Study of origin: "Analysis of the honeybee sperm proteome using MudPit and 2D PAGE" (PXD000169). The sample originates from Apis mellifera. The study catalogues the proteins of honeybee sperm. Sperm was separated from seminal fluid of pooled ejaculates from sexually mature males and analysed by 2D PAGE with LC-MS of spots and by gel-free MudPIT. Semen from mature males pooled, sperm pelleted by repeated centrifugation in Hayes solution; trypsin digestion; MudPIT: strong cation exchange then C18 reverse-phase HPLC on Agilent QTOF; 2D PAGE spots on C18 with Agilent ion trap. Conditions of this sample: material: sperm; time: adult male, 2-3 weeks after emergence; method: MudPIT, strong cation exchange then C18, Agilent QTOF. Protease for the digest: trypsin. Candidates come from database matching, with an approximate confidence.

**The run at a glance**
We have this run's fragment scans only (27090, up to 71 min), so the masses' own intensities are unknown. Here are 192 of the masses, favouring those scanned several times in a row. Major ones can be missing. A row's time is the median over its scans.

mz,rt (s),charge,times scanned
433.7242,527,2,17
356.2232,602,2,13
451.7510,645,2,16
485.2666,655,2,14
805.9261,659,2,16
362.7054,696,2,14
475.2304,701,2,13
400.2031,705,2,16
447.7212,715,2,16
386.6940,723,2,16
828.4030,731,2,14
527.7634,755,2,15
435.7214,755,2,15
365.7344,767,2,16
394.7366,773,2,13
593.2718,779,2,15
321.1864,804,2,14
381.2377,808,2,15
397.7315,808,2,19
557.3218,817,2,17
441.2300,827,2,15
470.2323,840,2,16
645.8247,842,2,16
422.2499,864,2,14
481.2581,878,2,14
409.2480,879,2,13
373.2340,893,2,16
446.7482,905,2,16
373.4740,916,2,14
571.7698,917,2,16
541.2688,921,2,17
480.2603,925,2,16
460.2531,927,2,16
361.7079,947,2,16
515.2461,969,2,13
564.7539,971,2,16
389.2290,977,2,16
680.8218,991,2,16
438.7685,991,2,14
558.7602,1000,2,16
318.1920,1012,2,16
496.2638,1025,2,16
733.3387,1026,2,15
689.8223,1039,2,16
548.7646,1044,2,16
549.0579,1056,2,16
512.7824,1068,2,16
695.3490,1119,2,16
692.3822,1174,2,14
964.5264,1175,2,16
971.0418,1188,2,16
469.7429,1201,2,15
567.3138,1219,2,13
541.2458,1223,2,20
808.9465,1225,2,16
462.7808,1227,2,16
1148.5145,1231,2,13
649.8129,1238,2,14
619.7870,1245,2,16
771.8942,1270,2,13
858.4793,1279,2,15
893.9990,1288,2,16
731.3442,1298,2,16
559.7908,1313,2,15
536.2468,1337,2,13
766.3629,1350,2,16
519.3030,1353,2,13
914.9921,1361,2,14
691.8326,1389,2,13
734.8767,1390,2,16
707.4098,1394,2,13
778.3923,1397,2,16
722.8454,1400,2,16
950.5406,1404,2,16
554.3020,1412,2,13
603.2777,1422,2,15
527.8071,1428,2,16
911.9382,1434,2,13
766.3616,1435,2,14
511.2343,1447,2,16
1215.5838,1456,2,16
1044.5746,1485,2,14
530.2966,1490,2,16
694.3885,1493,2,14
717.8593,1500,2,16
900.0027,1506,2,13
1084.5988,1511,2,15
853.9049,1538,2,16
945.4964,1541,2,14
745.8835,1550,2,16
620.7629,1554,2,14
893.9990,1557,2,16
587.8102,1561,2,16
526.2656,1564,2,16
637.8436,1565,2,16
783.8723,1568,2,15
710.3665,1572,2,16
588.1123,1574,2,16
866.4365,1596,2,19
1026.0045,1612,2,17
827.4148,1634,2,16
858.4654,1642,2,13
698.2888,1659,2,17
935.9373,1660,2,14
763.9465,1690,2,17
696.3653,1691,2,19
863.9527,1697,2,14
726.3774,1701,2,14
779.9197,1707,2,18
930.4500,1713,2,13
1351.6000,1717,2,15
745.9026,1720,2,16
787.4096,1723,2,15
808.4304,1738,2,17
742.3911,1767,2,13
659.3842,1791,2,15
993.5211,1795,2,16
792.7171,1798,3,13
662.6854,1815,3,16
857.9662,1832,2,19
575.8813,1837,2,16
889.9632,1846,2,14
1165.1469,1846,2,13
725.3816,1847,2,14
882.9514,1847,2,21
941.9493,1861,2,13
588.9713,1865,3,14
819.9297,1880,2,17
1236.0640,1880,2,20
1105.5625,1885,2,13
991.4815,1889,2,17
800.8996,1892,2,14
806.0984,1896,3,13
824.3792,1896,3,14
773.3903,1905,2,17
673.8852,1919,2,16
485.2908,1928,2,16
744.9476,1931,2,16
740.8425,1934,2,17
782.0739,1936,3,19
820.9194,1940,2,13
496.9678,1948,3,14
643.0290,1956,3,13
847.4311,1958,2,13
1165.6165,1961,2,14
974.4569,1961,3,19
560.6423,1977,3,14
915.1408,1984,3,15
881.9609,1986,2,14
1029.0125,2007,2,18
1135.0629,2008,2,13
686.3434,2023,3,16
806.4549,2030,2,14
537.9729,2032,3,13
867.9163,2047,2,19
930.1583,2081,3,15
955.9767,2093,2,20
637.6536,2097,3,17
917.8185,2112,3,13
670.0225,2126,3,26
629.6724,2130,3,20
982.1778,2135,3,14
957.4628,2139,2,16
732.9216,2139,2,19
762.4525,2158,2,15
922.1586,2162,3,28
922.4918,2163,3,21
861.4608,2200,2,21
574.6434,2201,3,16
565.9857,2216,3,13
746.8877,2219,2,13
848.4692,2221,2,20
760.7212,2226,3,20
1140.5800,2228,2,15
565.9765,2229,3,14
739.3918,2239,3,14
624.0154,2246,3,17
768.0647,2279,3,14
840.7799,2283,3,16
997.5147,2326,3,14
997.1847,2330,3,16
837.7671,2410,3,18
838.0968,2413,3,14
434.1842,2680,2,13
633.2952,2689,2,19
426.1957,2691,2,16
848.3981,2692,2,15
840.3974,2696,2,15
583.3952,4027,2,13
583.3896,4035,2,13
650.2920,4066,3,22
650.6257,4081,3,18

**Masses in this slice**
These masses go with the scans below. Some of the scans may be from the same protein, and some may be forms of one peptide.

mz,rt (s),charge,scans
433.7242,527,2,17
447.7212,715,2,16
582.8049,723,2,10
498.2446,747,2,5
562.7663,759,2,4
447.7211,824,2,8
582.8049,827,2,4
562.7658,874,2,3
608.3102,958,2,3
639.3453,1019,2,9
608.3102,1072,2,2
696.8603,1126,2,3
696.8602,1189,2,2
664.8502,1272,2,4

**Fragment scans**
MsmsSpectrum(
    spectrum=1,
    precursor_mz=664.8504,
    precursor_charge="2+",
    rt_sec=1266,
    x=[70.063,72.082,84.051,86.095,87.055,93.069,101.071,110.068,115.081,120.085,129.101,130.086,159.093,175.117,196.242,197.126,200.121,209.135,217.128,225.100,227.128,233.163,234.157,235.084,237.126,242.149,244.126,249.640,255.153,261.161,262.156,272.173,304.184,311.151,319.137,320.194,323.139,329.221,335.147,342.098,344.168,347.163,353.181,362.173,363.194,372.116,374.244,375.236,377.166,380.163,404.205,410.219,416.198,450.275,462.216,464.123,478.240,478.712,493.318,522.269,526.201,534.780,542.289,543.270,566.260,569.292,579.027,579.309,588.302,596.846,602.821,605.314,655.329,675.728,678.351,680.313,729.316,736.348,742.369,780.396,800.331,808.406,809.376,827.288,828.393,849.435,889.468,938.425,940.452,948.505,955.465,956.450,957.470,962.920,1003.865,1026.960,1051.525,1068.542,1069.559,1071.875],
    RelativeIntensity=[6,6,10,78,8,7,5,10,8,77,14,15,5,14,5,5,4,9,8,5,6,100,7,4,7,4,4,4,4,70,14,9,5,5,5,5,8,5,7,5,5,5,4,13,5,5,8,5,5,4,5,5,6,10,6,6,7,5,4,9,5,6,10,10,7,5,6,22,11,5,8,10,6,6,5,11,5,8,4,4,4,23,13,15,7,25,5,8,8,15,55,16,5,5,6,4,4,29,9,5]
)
Proposed sequence: LFIFNDEFRK (0.99)
Fragment assignments:
233.16 → a2
86.10 → imm(L/I)
261.16 → b2
955.47 → y7
1068.54 → y8
808.41 → y6
579.31 → y4
130.09 → y1-NH3
129.10 → y1-H2O
450.28 → y3
1069.56 → y8 M+1
522.27 → internal FIFN
87.06 → imm(N)
938.43 → y7-NH3
374.24 → b3
478.24 → y7++
534.78 → y8++
1051.53 → y8-NH3

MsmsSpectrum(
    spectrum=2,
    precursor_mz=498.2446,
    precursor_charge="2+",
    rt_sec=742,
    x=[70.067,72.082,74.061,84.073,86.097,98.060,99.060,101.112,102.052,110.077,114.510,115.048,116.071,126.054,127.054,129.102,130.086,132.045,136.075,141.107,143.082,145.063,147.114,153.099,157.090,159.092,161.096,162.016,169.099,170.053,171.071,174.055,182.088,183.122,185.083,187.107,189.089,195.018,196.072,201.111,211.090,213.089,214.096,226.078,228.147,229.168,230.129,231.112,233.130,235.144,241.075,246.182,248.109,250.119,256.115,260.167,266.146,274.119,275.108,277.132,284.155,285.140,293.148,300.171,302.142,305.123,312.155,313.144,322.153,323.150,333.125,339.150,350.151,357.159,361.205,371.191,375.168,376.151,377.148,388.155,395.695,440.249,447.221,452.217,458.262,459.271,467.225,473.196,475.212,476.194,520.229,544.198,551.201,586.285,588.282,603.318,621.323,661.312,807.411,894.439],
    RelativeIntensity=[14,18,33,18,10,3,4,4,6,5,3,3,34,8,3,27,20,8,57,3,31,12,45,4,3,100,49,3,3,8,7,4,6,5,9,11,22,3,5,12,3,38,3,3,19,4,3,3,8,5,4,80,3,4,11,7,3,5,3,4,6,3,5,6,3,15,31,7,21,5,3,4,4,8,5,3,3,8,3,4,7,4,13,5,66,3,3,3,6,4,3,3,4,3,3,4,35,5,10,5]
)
Proposed sequence: TSWYPDVK (0.99)
Fragment assignments:
159.09 → imm(W)
246.18 → y2
458.26 → y4
136.08 → imm(Y)
161.10 → a2
147.11 → y1
213.09 → internal PD
621.32 → y5
74.06 → a1
312.16 → internal PDV
129.10 → y1-H2O
189.09 → b2
322.15 → internal WY-CO
130.09 → y1-NH3
72.08 → imm(V)
70.07 → imm(P)
807.41 → y6
357.16 → b3-H2O
376.15 → internal YPD
395.70 → y6-NH3++
274.12 → internal SW
894.44 → y7
361.21 → y3
440.25 → y4-H2O
603.32 → y5-H2O
350.15 → internal WY
375.17 → b3
214.10 → internal PD M+1
459.27 → y4 M+1
377.15 → internal YPD M+1
520.23 → b4-H2O

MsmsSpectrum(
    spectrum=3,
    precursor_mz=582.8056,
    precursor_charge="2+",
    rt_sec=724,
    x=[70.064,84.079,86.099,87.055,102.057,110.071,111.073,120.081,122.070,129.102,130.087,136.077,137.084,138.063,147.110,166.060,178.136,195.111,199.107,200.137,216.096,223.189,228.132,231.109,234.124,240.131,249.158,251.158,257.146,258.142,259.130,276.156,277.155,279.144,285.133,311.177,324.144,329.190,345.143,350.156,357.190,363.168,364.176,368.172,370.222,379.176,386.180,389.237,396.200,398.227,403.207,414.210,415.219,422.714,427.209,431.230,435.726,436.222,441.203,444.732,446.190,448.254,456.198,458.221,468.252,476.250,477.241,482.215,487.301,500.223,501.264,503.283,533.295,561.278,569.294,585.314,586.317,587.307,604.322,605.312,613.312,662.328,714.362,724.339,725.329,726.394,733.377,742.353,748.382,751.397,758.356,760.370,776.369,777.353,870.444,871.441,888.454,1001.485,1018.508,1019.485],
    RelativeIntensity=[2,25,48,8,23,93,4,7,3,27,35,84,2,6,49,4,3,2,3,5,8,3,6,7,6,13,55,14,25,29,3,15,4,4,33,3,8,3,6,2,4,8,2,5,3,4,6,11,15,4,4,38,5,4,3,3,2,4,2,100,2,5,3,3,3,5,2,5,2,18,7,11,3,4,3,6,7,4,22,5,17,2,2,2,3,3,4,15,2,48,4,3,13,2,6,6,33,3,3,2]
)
Proposed sequence: YIHFTNLEK (0.99)
Fragment assignments:
444.73 → y7++
110.07 → imm(H)
136.08 → imm(Y)
249.16 → a2
147.11 → y1
86.10 → imm(L/I)
751.40 → y6
414.21 → b3
130.09 → y1-NH3
285.13 → internal HF
888.45 → y7
258.14 → y2-H2O
129.10 → y1-H2O
84.08 → imm(K-NH3)
102.06 → imm(E)
604.32 → y5
500.22 → internal HFTN
276.16 → y2
396.20 → b3-H2O
776.37 → b6
503.28 → y4
389.24 → y3
363.17 → internal FTN
87.06 → imm(N)
216.10 → internal TN
120.08 → imm(F)
586.32 → y5-H2O
501.26 → y8++
228.13 → internal NL
386.18 → internal HFT
871.44 → b7-H2O
870.44 → y7-H2O
476.25 → internal FTNL
415.22 → b3 M+1
200.14 → internal NL-CO
368.17 → internal HFT-H2O
277.16 → b2
587.31 → y5-NH3
758.36 → b6-H2O
436.22 → b7-H2O++
111.07 → imm(H) M+1
561.28 → b4
733.38 → y6-H2O
458.22 → internal TNLE
1001.49 → b8-NH3
259.13 → y2-NH3
1018.51 → b8
662.33 → b5
435.73 → y7-H2O++
364.18 → internal FTN M+1
748.38 → a6

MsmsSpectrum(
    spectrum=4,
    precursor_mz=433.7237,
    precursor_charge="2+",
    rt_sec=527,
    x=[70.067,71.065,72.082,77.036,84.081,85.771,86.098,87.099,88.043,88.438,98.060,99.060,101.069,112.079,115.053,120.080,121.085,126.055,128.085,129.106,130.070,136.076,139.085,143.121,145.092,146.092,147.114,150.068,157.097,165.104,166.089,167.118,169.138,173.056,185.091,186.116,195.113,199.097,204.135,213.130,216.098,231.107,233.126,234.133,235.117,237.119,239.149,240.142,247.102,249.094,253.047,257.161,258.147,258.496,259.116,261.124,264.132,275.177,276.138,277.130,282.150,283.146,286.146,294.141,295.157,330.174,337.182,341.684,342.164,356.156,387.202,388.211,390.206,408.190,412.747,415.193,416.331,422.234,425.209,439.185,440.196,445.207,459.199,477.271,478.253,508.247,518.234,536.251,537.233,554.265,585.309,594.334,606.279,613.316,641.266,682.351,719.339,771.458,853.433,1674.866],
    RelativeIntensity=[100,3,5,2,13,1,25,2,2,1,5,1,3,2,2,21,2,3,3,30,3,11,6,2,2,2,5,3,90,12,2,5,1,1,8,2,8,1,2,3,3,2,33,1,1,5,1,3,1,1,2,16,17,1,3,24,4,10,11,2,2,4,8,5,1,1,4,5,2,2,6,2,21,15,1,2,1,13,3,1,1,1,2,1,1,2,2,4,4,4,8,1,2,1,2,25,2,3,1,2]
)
Proposed sequence: SPPYFQK (0.99)
Fragment assignments:
70.07 → imm(P)
157.10 → a2
233.13 → internal PY-CO
129.11 → y1-H2O
682.35 → y5
261.12 → internal PY
120.08 → imm(F)
390.21 → y6++
258.15 → y2-NH3
257.16 → y2-H2O
408.19 → internal PYF
422.23 → y3
84.08 → imm(K-NH3)
276.14 → internal FQ
136.08 → imm(Y)
275.18 → y2
195.11 → internal PP
585.31 → y4
185.09 → b2
147.11 → y1
341.68 → y5++
167.12 → internal PP-CO
536.25 → internal PYFQ
264.13 → b3-H2O
425.21 → prec-NH3++
101.07 → imm(Q)
121.09 → imm(F) M+1
282.15 → b3
445.21 → b4
234.13 → internal PY-CO M+1

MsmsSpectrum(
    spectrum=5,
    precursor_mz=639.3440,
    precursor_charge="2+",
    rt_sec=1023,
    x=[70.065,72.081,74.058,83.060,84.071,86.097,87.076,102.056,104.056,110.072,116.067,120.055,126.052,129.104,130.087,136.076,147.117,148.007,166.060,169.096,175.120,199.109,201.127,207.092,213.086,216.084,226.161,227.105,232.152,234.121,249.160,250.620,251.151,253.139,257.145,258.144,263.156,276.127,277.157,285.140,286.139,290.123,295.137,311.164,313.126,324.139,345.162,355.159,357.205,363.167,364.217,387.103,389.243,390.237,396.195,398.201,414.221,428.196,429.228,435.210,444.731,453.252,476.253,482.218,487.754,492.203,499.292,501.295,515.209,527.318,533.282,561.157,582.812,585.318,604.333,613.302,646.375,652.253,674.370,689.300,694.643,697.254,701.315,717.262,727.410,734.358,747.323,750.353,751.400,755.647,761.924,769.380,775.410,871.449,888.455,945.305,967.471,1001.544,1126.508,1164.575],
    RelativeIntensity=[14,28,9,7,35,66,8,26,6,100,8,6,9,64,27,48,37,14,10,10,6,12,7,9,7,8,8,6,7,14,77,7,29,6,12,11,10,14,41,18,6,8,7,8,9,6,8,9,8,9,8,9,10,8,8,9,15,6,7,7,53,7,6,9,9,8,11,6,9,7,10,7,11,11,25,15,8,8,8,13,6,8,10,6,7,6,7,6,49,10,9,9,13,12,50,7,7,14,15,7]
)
Compared with scan 3, this peptide measures about 113.08 Da heavier. The peaks in common include scan 3's y3, y5, y6, y7 and y7++. Moved by the same mass: scan 3's b2 to 390.24 (b3 here), b4 to 674.37 (b5 here), b5 to 775.41 (b6 here).
Proposed sequence: LYIHFTNLEK (0.99)
Fragment assignments:
110.07 → imm(H)
249.16 → a2
86.10 → imm(L/I)
129.10 → y1-H2O
444.73 → y7++
888.46 → y7
751.40 → y6
136.08 → imm(Y)
277.16 → b2
147.12 → y1
251.15 → internal IH
130.09 → y1-NH3
102.06 → imm(E)
604.33 → y5
285.14 → internal HF
414.22 → internal YIH
1001.54 → y8
775.41 → b6
871.45 → b7-H2O
257.15 → internal HF-CO
258.14 → y2-H2O
582.81 → y9++
389.24 → y3
363.17 → internal FTN
74.06 → imm(T)
674.37 → b5
390.24 → b3
646.38 → a5
345.16 → internal FTN-H2O
1164.58 → y9
527.32 → b4
476.25 → internal FTNL
734.36 → y6-NH3
286.14 → internal HF M+1

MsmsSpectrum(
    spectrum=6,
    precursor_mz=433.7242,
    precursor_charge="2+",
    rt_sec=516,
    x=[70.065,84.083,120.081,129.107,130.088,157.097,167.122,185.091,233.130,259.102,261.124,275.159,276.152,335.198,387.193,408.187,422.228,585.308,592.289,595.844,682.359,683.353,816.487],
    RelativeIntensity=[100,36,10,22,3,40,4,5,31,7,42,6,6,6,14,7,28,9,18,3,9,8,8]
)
Same precursor as scan 4 and at about the same time. Recurring here: scan 4's b2, y3, y4 and y5.
Proposed sequence: SPPYFQK (0.99)
Fragment assignments:
70.07 → imm(P)
261.12 → internal PY
157.10 → a2
84.08 → imm(K-NH3)
233.13 → internal PY-CO
422.23 → y3
592.29 → b5
120.08 → imm(F)
682.36 → y5
585.31 → y4
683.35 → y5 M+1
408.19 → internal PYF
185.09 → b2
130.09 → y1-NH3

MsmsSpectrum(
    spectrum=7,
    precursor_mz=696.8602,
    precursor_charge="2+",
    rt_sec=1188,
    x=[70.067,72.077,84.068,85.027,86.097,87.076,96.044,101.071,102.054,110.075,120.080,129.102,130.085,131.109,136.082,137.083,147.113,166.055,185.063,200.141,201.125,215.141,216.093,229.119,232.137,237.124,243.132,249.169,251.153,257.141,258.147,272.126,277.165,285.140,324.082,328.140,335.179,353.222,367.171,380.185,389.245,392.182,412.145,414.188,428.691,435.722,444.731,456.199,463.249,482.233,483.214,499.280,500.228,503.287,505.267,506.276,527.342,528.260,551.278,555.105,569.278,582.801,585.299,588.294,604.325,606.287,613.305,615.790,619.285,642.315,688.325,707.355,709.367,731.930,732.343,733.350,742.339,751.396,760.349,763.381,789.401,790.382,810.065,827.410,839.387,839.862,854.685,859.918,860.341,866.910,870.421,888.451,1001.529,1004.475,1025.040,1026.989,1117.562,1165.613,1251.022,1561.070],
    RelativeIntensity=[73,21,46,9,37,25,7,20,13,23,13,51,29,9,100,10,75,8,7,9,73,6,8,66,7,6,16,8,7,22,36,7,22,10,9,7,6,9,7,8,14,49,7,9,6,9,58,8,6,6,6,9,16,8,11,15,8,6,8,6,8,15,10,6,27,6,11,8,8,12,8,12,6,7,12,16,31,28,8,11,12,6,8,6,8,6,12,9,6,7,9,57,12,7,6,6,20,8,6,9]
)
Compared with scan 5, this peptide measures about 115.03 Da heavier. Shared peaks include scan 5's y1, y3, y5, y6, y7, y7++, y8 and y9++. Shifted by that mass: scan 5's b2 to 392.18 (b3 here), b3 to 505.27 (b4 here), b5 to 789.40 (b6 here).
Proposed sequence: DLYIHFTNLEK (0.99)
Fragment assignments:
147.11 → y1
201.13 → a2
229.12 → b2
444.73 → y7++
888.45 → y7
129.10 → y1-H2O
392.18 → b3
86.10 → imm(L/I)
258.15 → y2-H2O
130.09 → y1-NH3
751.40 → y6
604.33 → y5
1117.56 → b9
500.23 → internal HFTN
243.13 → internal LE
582.80 → y9++
389.25 → y3
102.05 → imm(E)
120.08 → imm(F)
1001.53 → y8
789.40 → b6
642.32 → b5
505.27 → b4
435.72 → y7-H2O++
870.42 → y7-H2O
688.33 → prec-NH3++
216.09 → internal TN
503.29 → y4
251.15 → internal IH
1004.48 → b8
215.14 → internal LE-CO

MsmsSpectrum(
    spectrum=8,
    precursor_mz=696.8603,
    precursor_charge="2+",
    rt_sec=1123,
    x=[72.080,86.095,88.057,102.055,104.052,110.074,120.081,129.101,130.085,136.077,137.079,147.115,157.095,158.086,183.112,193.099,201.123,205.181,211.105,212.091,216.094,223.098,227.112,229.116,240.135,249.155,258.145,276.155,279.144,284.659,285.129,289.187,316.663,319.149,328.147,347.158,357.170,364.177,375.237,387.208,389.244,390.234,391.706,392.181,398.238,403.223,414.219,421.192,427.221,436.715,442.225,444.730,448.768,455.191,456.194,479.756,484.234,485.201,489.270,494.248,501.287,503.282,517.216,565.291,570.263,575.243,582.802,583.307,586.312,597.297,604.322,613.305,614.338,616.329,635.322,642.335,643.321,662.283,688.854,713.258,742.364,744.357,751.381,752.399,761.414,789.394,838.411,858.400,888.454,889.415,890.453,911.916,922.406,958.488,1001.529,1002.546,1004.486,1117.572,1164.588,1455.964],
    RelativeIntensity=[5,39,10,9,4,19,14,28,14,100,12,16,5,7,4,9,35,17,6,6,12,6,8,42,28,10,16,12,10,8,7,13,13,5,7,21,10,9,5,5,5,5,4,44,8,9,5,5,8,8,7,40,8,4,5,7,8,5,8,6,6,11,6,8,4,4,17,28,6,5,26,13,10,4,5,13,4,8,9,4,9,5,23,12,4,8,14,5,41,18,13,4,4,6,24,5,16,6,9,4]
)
Same precursor as scan 7. Recurring here: scan 7's y3, y4, y5, y6, y7, y7++, y8 and y9++.
Proposed sequence: DLYIHFTNLEK (0.99)
Fragment assignments:
136.08 → imm(Y)
392.18 → b3
229.12 → b2
888.45 → y7
444.73 → y7++
86.10 → imm(L/I)
201.12 → a2
129.10 → y1-H2O
604.32 → y5
1001.53 → y8
751.38 → y6
110.07 → imm(H)
582.80 → y9++
1004.49 → b8
258.15 → y2-H2O
147.12 → y1
120.08 → imm(F)
130.09 → y1-NH3
642.34 → b5
890.45 → b7
276.16 → y2
137.08 → imm(Y) M+1
216.09 → internal TN
503.28 → y4
357.17 → internal NLE
614.34 → a5
102.06 → imm(E)
364.18 → a3
1164.59 → y9
436.72 → b7-H2O++
789.39 → b6
285.13 → internal HF
211.11 → b2-H2O
501.29 → y8++
586.31 → y5-H2O
1117.57 → b9
494.25 → b8-NH3++
390.23 → internal LYI
1002.55 → y8 M+1
389.24 → y3
414.22 → internal YIH

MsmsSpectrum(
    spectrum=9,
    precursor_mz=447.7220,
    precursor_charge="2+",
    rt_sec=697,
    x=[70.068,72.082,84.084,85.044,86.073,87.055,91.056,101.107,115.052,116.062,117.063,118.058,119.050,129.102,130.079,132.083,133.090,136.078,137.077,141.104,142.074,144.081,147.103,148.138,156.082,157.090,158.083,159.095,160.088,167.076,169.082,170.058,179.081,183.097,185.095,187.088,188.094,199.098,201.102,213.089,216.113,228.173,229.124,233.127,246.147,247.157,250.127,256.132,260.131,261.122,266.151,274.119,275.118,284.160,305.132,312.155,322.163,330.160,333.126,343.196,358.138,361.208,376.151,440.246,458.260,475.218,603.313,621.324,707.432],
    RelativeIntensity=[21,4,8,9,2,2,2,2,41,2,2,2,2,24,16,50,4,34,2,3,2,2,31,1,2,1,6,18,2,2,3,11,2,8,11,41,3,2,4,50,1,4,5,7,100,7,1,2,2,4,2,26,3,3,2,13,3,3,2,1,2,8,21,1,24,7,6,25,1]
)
Against scan 2, the neutral mass is about 101.05 Da lighter. Shared peaks include that scan's y3, y4 and y5. Moved by the same mass: scan 2's b3 to 274.12 (b2 here).
Proposed sequence: SWYPDVK (0.99)
Fragment assignments:
136.08 → imm(Y)
274.12 → b2
621.32 → y5
129.10 → y1-H2O
458.26 → y4
376.15 → internal YPD
70.07 → imm(P)
159.10 → imm(W)
312.16 → internal PDV
361.21 → y3
475.22 → internal YPDV
603.31 → y5-H2O
228.17 → y2-H2O
72.08 → imm(V)
275.12 → b2 M+1
101.11 → imm(K)
343.20 → y3-H2O
440.25 → y4-H2O

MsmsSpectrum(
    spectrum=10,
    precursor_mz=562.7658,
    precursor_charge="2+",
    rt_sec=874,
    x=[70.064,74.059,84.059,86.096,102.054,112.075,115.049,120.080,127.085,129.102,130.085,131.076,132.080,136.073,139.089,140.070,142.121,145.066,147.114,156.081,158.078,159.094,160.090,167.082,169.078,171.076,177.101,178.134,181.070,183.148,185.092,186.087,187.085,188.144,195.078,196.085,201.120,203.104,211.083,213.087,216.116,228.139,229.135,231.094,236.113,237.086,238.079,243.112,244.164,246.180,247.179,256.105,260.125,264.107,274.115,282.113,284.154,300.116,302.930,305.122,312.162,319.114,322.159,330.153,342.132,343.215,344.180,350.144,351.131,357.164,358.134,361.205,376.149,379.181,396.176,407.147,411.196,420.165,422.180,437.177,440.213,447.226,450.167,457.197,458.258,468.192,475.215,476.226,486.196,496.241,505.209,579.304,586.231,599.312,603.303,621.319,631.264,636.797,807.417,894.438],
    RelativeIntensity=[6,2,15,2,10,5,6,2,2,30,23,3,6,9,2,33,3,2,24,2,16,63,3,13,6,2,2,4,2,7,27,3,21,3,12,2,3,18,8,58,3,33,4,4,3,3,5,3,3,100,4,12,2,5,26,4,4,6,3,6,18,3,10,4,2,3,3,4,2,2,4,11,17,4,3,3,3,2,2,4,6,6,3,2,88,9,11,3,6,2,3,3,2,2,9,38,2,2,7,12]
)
Compared with scan 2, the neutral mass is about 129.04 Da heavier. Recurring here: that scan's y1, y2, y3, y4, y5, y6 and y7.
Proposed sequence: ETSWYPDVK (0.99)
Fragment assignments:
246.18 → y2
458.26 → y4
159.09 → imm(W)
213.09 → b2-H2O
621.32 → y5
129.10 → y1-H2O
274.12 → internal SW
147.11 → y1
130.09 → y1-NH3
203.10 → a2
376.15 → internal YPD
256.11 → internal SW-H2O
894.44 → y7
475.22 → internal YPDV
361.21 → y3
322.16 → internal WY-CO
102.05 → a1
603.30 → y5-H2O
136.07 → imm(Y)
807.42 → y6
70.06 → imm(P)
300.12 → b3-H2O
486.20 → b4-H2O
437.18 → internal SWY
350.14 → internal WY
231.09 → b2
344.18 → y3-NH3
476.23 → internal YPDV M+1
74.06 → imm(T)

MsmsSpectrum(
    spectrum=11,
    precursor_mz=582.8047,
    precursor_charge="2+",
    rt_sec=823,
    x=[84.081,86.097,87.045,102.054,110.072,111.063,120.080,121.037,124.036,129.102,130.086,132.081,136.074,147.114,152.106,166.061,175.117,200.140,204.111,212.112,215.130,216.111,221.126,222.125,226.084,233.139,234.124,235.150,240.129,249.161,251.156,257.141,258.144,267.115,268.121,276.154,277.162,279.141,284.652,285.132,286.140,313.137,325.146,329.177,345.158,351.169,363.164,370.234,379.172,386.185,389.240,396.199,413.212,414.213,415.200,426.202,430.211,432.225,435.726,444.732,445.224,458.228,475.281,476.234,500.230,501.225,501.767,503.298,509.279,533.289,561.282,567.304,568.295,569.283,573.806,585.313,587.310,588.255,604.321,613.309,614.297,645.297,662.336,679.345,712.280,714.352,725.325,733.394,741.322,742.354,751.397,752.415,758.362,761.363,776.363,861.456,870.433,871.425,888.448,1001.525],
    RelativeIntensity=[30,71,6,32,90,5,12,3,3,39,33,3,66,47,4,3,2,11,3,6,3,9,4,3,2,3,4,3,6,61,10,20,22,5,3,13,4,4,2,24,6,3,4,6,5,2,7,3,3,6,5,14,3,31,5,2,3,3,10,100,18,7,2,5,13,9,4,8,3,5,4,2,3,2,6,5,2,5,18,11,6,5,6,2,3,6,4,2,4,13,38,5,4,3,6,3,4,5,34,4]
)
Same precursor as scan 3, but 2 min later. Shared peaks include that scan's b6, y1, y2, y3, y5, y6, y7 and y7++.
Proposed sequence: YIHFTNLEK (0.99)
Fragment assignments:
444.73 → y7++
110.07 → imm(H)
86.10 → imm(L/I)
136.07 → imm(Y)
249.16 → a2
147.11 → y1
129.10 → y1-H2O
751.40 → y6
888.45 → y7
130.09 → y1-NH3
102.05 → imm(E)
414.21 → b3
84.08 → imm(K-NH3)
285.13 → internal HF
258.14 → y2-H2O
257.14 → internal HF-CO
445.22 → b7++
604.32 → y5
396.20 → b3-H2O
500.23 → internal HFTN
276.15 → y2
120.08 → imm(F)
435.73 → y7-H2O++
501.23 → b8-NH3++
503.30 → y4
363.16 → internal FTN
458.23 → internal TNLE
286.14 → internal HF M+1
662.34 → b5
776.36 → b6
386.19 → internal HFT
329.18 → internal TNL
573.81 → prec-H2O++
533.29 → a4
345.16 → internal FTN-H2O
871.43 → b7-H2O
389.24 → y3
758.36 → b6-H2O
277.16 → b2
561.28 → b4
870.43 → y7-H2O
1001.53 → y8
733.39 → y6-H2O
587.31 → y5-NH3

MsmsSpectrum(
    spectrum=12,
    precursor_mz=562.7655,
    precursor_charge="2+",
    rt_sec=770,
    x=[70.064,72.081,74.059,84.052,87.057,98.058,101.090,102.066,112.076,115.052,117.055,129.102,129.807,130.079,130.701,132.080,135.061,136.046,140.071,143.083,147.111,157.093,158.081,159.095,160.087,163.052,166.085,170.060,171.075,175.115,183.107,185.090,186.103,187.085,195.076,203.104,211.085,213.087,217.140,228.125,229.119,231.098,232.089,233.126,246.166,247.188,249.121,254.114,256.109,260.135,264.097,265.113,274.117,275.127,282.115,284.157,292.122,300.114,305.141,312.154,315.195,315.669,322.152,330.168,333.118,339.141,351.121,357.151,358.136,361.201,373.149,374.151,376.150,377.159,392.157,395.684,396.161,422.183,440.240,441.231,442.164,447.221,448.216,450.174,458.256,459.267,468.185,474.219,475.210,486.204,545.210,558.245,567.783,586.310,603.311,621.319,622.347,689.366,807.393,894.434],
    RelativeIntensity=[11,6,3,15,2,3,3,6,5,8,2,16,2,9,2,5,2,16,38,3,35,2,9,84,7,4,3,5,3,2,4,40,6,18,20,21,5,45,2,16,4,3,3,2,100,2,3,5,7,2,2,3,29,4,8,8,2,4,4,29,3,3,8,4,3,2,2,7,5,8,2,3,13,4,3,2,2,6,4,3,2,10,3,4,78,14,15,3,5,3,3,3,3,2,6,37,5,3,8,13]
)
The same precursor as scan 10, but 2 min earlier. Shared peaks include that scan's b2, y1, y3, y4, y5 and y7.
Proposed sequence: ETSWYPDVK (0.99)
Fragment assignments:
458.26 → y4
213.09 → b2-H2O
621.32 → y5
147.11 → y1
312.15 → internal PDV
203.10 → a2
129.10 → y1-H2O
459.27 → y4 M+1
894.43 → y7
376.15 → internal YPD
70.06 → imm(P)
361.20 → y3
807.39 → y6
603.31 → y5-H2O
72.08 → imm(V)
475.21 → internal YPDV
377.16 → internal YPD M+1
440.24 → y4-H2O
300.11 → b3-H2O
231.10 → b2
74.06 → imm(T)
441.23 → y4-NH3
395.68 → y6-NH3++

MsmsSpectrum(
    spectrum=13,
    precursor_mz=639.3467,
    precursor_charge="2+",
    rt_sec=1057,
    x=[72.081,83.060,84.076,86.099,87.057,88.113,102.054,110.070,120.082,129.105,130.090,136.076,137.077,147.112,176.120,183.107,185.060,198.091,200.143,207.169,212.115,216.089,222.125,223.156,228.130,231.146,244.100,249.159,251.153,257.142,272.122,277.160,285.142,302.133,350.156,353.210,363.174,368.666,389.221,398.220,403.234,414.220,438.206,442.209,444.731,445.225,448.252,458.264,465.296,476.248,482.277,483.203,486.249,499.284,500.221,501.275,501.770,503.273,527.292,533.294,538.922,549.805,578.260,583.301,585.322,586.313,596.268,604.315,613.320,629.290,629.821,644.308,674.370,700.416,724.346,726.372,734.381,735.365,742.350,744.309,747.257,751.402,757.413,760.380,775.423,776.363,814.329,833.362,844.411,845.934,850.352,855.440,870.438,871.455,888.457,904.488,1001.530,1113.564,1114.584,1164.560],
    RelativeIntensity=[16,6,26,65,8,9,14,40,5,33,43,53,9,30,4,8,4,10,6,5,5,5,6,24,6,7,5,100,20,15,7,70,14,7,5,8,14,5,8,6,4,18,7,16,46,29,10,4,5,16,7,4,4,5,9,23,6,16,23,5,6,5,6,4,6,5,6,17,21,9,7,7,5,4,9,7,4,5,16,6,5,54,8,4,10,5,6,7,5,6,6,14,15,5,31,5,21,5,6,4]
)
Same precursor as scan 5. The peaks in common include that scan's b5, b6, y1, y6, y7, y7++, y8 and y9.
Proposed sequence: LYIHFTNLEK (0.99)
Fragment assignments:
249.16 → a2
277.16 → b2
86.10 → imm(L/I)
751.40 → y6
136.08 → imm(Y)
444.73 → y7++
130.09 → y1-NH3
110.07 → imm(H)
129.11 → y1-H2O
888.46 → y7
147.11 → y1
445.23 → b7++
223.16 → internal IH-CO
527.29 → b4
501.28 → y8++
1001.53 → y8
251.15 → internal IH
604.32 → y5
503.27 → y4
476.25 → internal FTNL
870.44 → y7-H2O
102.05 → imm(E)
775.42 → b6
500.22 → internal HFTN
137.08 → imm(Y) M+1
757.41 → b6-H2O
87.06 → imm(N)
398.22 → internal IHF
228.13 → internal NL
1114.58 → b9-NH3
501.77 → b8++
120.08 → imm(F)
1113.56 → b9-H2O
674.37 → b5
871.46 → b7-H2O
586.31 → y5-H2O
1164.56 → y9
486.25 → y4-NH3
734.38 → y6-NH3

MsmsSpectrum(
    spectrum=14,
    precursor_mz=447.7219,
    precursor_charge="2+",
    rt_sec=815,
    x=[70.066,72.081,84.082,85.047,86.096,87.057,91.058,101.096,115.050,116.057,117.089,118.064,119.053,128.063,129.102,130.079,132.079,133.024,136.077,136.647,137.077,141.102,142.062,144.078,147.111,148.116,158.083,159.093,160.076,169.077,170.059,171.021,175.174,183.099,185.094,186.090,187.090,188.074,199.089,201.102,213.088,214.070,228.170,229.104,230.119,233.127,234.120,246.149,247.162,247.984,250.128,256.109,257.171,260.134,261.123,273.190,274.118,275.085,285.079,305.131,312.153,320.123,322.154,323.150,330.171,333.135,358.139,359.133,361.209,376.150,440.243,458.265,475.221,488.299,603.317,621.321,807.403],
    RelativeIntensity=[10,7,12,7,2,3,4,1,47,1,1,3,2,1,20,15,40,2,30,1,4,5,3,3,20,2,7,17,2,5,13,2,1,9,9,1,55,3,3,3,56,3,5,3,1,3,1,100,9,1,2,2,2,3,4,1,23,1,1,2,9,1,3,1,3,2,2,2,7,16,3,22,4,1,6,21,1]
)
The same precursor as scan 9, but 2 min later. The peaks in common include that scan's b2, y3, y4 and y5.
Proposed sequence: SWYPDVK (0.99)
Fragment assignments:
136.08 → imm(Y)
274.12 → b2
458.27 → y4
621.32 → y5
129.10 → y1-H2O
147.11 → y1
159.09 → imm(W)
376.15 → internal YPD
84.08 → imm(K-NH3)
70.07 → imm(P)
312.15 → internal PDV
72.08 → imm(V)
361.21 → y3
603.32 → y5-H2O
228.17 → y2-H2O
475.22 → internal YPDV
440.24 → y4-H2O
256.11 → b2-H2O
148.12 → y1 M+1
807.40 → y6

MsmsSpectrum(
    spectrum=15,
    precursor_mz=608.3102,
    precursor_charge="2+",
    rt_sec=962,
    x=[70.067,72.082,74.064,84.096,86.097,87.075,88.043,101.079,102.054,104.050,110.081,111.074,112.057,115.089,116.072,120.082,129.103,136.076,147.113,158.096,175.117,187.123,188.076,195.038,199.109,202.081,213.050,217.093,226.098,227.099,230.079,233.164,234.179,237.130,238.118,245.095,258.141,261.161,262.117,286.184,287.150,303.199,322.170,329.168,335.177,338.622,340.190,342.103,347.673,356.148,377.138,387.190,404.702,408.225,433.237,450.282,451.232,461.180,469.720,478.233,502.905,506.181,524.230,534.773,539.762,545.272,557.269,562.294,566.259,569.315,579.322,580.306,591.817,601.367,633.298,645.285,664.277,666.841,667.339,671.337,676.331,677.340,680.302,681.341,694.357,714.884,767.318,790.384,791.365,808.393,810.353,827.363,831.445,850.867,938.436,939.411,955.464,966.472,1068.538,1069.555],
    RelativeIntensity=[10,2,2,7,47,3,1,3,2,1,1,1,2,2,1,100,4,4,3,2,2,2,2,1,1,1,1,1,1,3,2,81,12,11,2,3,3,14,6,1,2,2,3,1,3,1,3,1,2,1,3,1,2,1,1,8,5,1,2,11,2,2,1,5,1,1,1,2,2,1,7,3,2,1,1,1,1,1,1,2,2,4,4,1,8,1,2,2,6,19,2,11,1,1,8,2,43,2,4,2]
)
Against scan 1, the neutral mass is about 113.08 Da lighter. Shared peaks include that scan's y3, y4, y6, y7, y7++, y8 and y8++. Moved by the same mass: scan 1's b3 to 261.16 (b2 here).
Proposed sequence: FIFNDEFRK (0.99)
Fragment assignments:
120.08 → imm(F)
233.16 → a2
86.10 → imm(L/I)
955.46 → y7
808.39 → y6
261.16 → b2
478.23 → y7++
938.44 → y7-NH3
450.28 → y3
694.36 → y5
579.32 → y4
262.12 → internal FN
791.37 → y6-NH3
534.77 → y8++
129.10 → y1-H2O
1068.54 → y8
677.34 → y5-NH3
147.11 → y1
230.08 → internal ND
469.72 → y7-NH3++
102.05 → imm(E)
676.33 → y5-H2O
347.67 → y5++
404.70 → y6++
790.38 → y6-H2O
1069.56 → y8 M+1
506.18 → internal FNDE
562.29 → y4-NH3
202.08 → internal ND-CO
408.23 → b3
286.18 → y2-NH3

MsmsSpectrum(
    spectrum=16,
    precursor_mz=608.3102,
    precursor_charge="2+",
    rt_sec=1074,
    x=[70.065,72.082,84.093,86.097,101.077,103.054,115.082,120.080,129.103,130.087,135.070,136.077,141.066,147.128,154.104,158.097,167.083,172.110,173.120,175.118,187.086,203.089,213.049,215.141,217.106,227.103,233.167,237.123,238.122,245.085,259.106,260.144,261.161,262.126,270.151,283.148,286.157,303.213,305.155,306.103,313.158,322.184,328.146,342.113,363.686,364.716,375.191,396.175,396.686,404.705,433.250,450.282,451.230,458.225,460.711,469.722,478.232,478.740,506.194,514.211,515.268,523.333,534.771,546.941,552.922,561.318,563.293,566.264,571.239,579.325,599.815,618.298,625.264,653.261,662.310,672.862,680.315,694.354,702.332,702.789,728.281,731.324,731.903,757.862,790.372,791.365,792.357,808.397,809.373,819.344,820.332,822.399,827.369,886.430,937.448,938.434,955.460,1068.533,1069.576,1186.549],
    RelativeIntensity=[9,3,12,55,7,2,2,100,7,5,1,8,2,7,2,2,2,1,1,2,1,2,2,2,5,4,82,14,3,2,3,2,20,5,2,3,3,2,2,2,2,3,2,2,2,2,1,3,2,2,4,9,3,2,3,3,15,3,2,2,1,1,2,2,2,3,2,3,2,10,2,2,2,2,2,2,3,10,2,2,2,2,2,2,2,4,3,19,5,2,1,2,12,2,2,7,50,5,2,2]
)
The same precursor as scan 15, but 2 min later. Recurring here: scan 15's y4, y5, y6, y6++, y7, y7++, y8 and y8++.
Proposed sequence: FIFNDEFRK (0.99)
Fragment assignments:
120.08 → imm(F)
233.17 → a2
86.10 → imm(L/I)
955.46 → y7
261.16 → b2
808.40 → y6
478.23 → y7++
579.33 → y4
694.35 → y5
450.28 → y3
129.10 → y1-H2O
938.43 → y7-NH3
1068.53 → y8
130.09 → y1-NH3
791.37 → y6-NH3
433.25 → y3-NH3
792.36 → y6-NH3 M+1
561.32 → y4-H2O
469.72 → y7-NH3++
478.74 → y7++ M+1
404.71 → y6++
303.21 → y2
506.19 → internal FNDE
937.45 → y7-H2O
534.77 → y8++
790.37 → y6-H2O

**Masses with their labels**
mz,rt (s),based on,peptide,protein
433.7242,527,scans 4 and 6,SPPYFQK,Multiple inositol polyphosphate phosphatase 1 (A0A7M7G9X0)
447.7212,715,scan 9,SWYPDVK,Multiple inositol polyphosphate phosphatase 1 (A0A7M7G9X0)
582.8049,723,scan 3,YIHFTNLEK,Multiple inositol polyphosphate phosphatase 1 (A0A7M7G9X0)
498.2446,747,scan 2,TSWYPDVK,Multiple inositol polyphosphate phosphatase 1 (A0A7M7G9X0)
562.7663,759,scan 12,ETSWYPDVK,Multiple inositol polyphosphate phosphatase 1 (A0A7M7G9X0)
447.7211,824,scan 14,SWYPDVK,Multiple inositol polyphosphate phosphatase 1 (A0A7M7G9X0)
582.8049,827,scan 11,YIHFTNLEK,Multiple inositol polyphosphate phosphatase 1 (A0A7M7G9X0)
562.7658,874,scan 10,ETSWYPDVK,Multiple inositol polyphosphate phosphatase 1 (A0A7M7G9X0)
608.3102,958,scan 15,FIFNDEFRK,Multiple inositol polyphosphate phosphatase 1 (A0A7M7G9X0)
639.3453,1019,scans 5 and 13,LYIHFTNLEK,Multiple inositol polyphosphate phosphatase 1 (A0A7M7G9X0)
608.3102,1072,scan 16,FIFNDEFRK,Multiple inositol polyphosphate phosphatase 1 (A0A7M7G9X0)
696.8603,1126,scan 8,DLYIHFTNLEK,Multiple inositol polyphosphate phosphatase 1 (A0A7M7G9X0)
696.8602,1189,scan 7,DLYIHFTNLEK,Multiple inositol polyphosphate phosphatase 1 (A0A7M7G9X0)
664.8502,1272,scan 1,LFIFNDEFRK,Multiple inositol polyphosphate phosphatase 1 (A0A7M7G9X0)

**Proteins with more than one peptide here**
- Scans 1, 2, 3, 4, 5, 6, 7, 8, 9, 10, 11, 12, 13, 14, 15 and 16: 9 peptides of Multiple inositol polyphosphate phosphatase 1 (100578307, A0A7M7G9X0). These scans cover residues 224-233, 268-276, 302-308 and 319-329 of its 446 residues.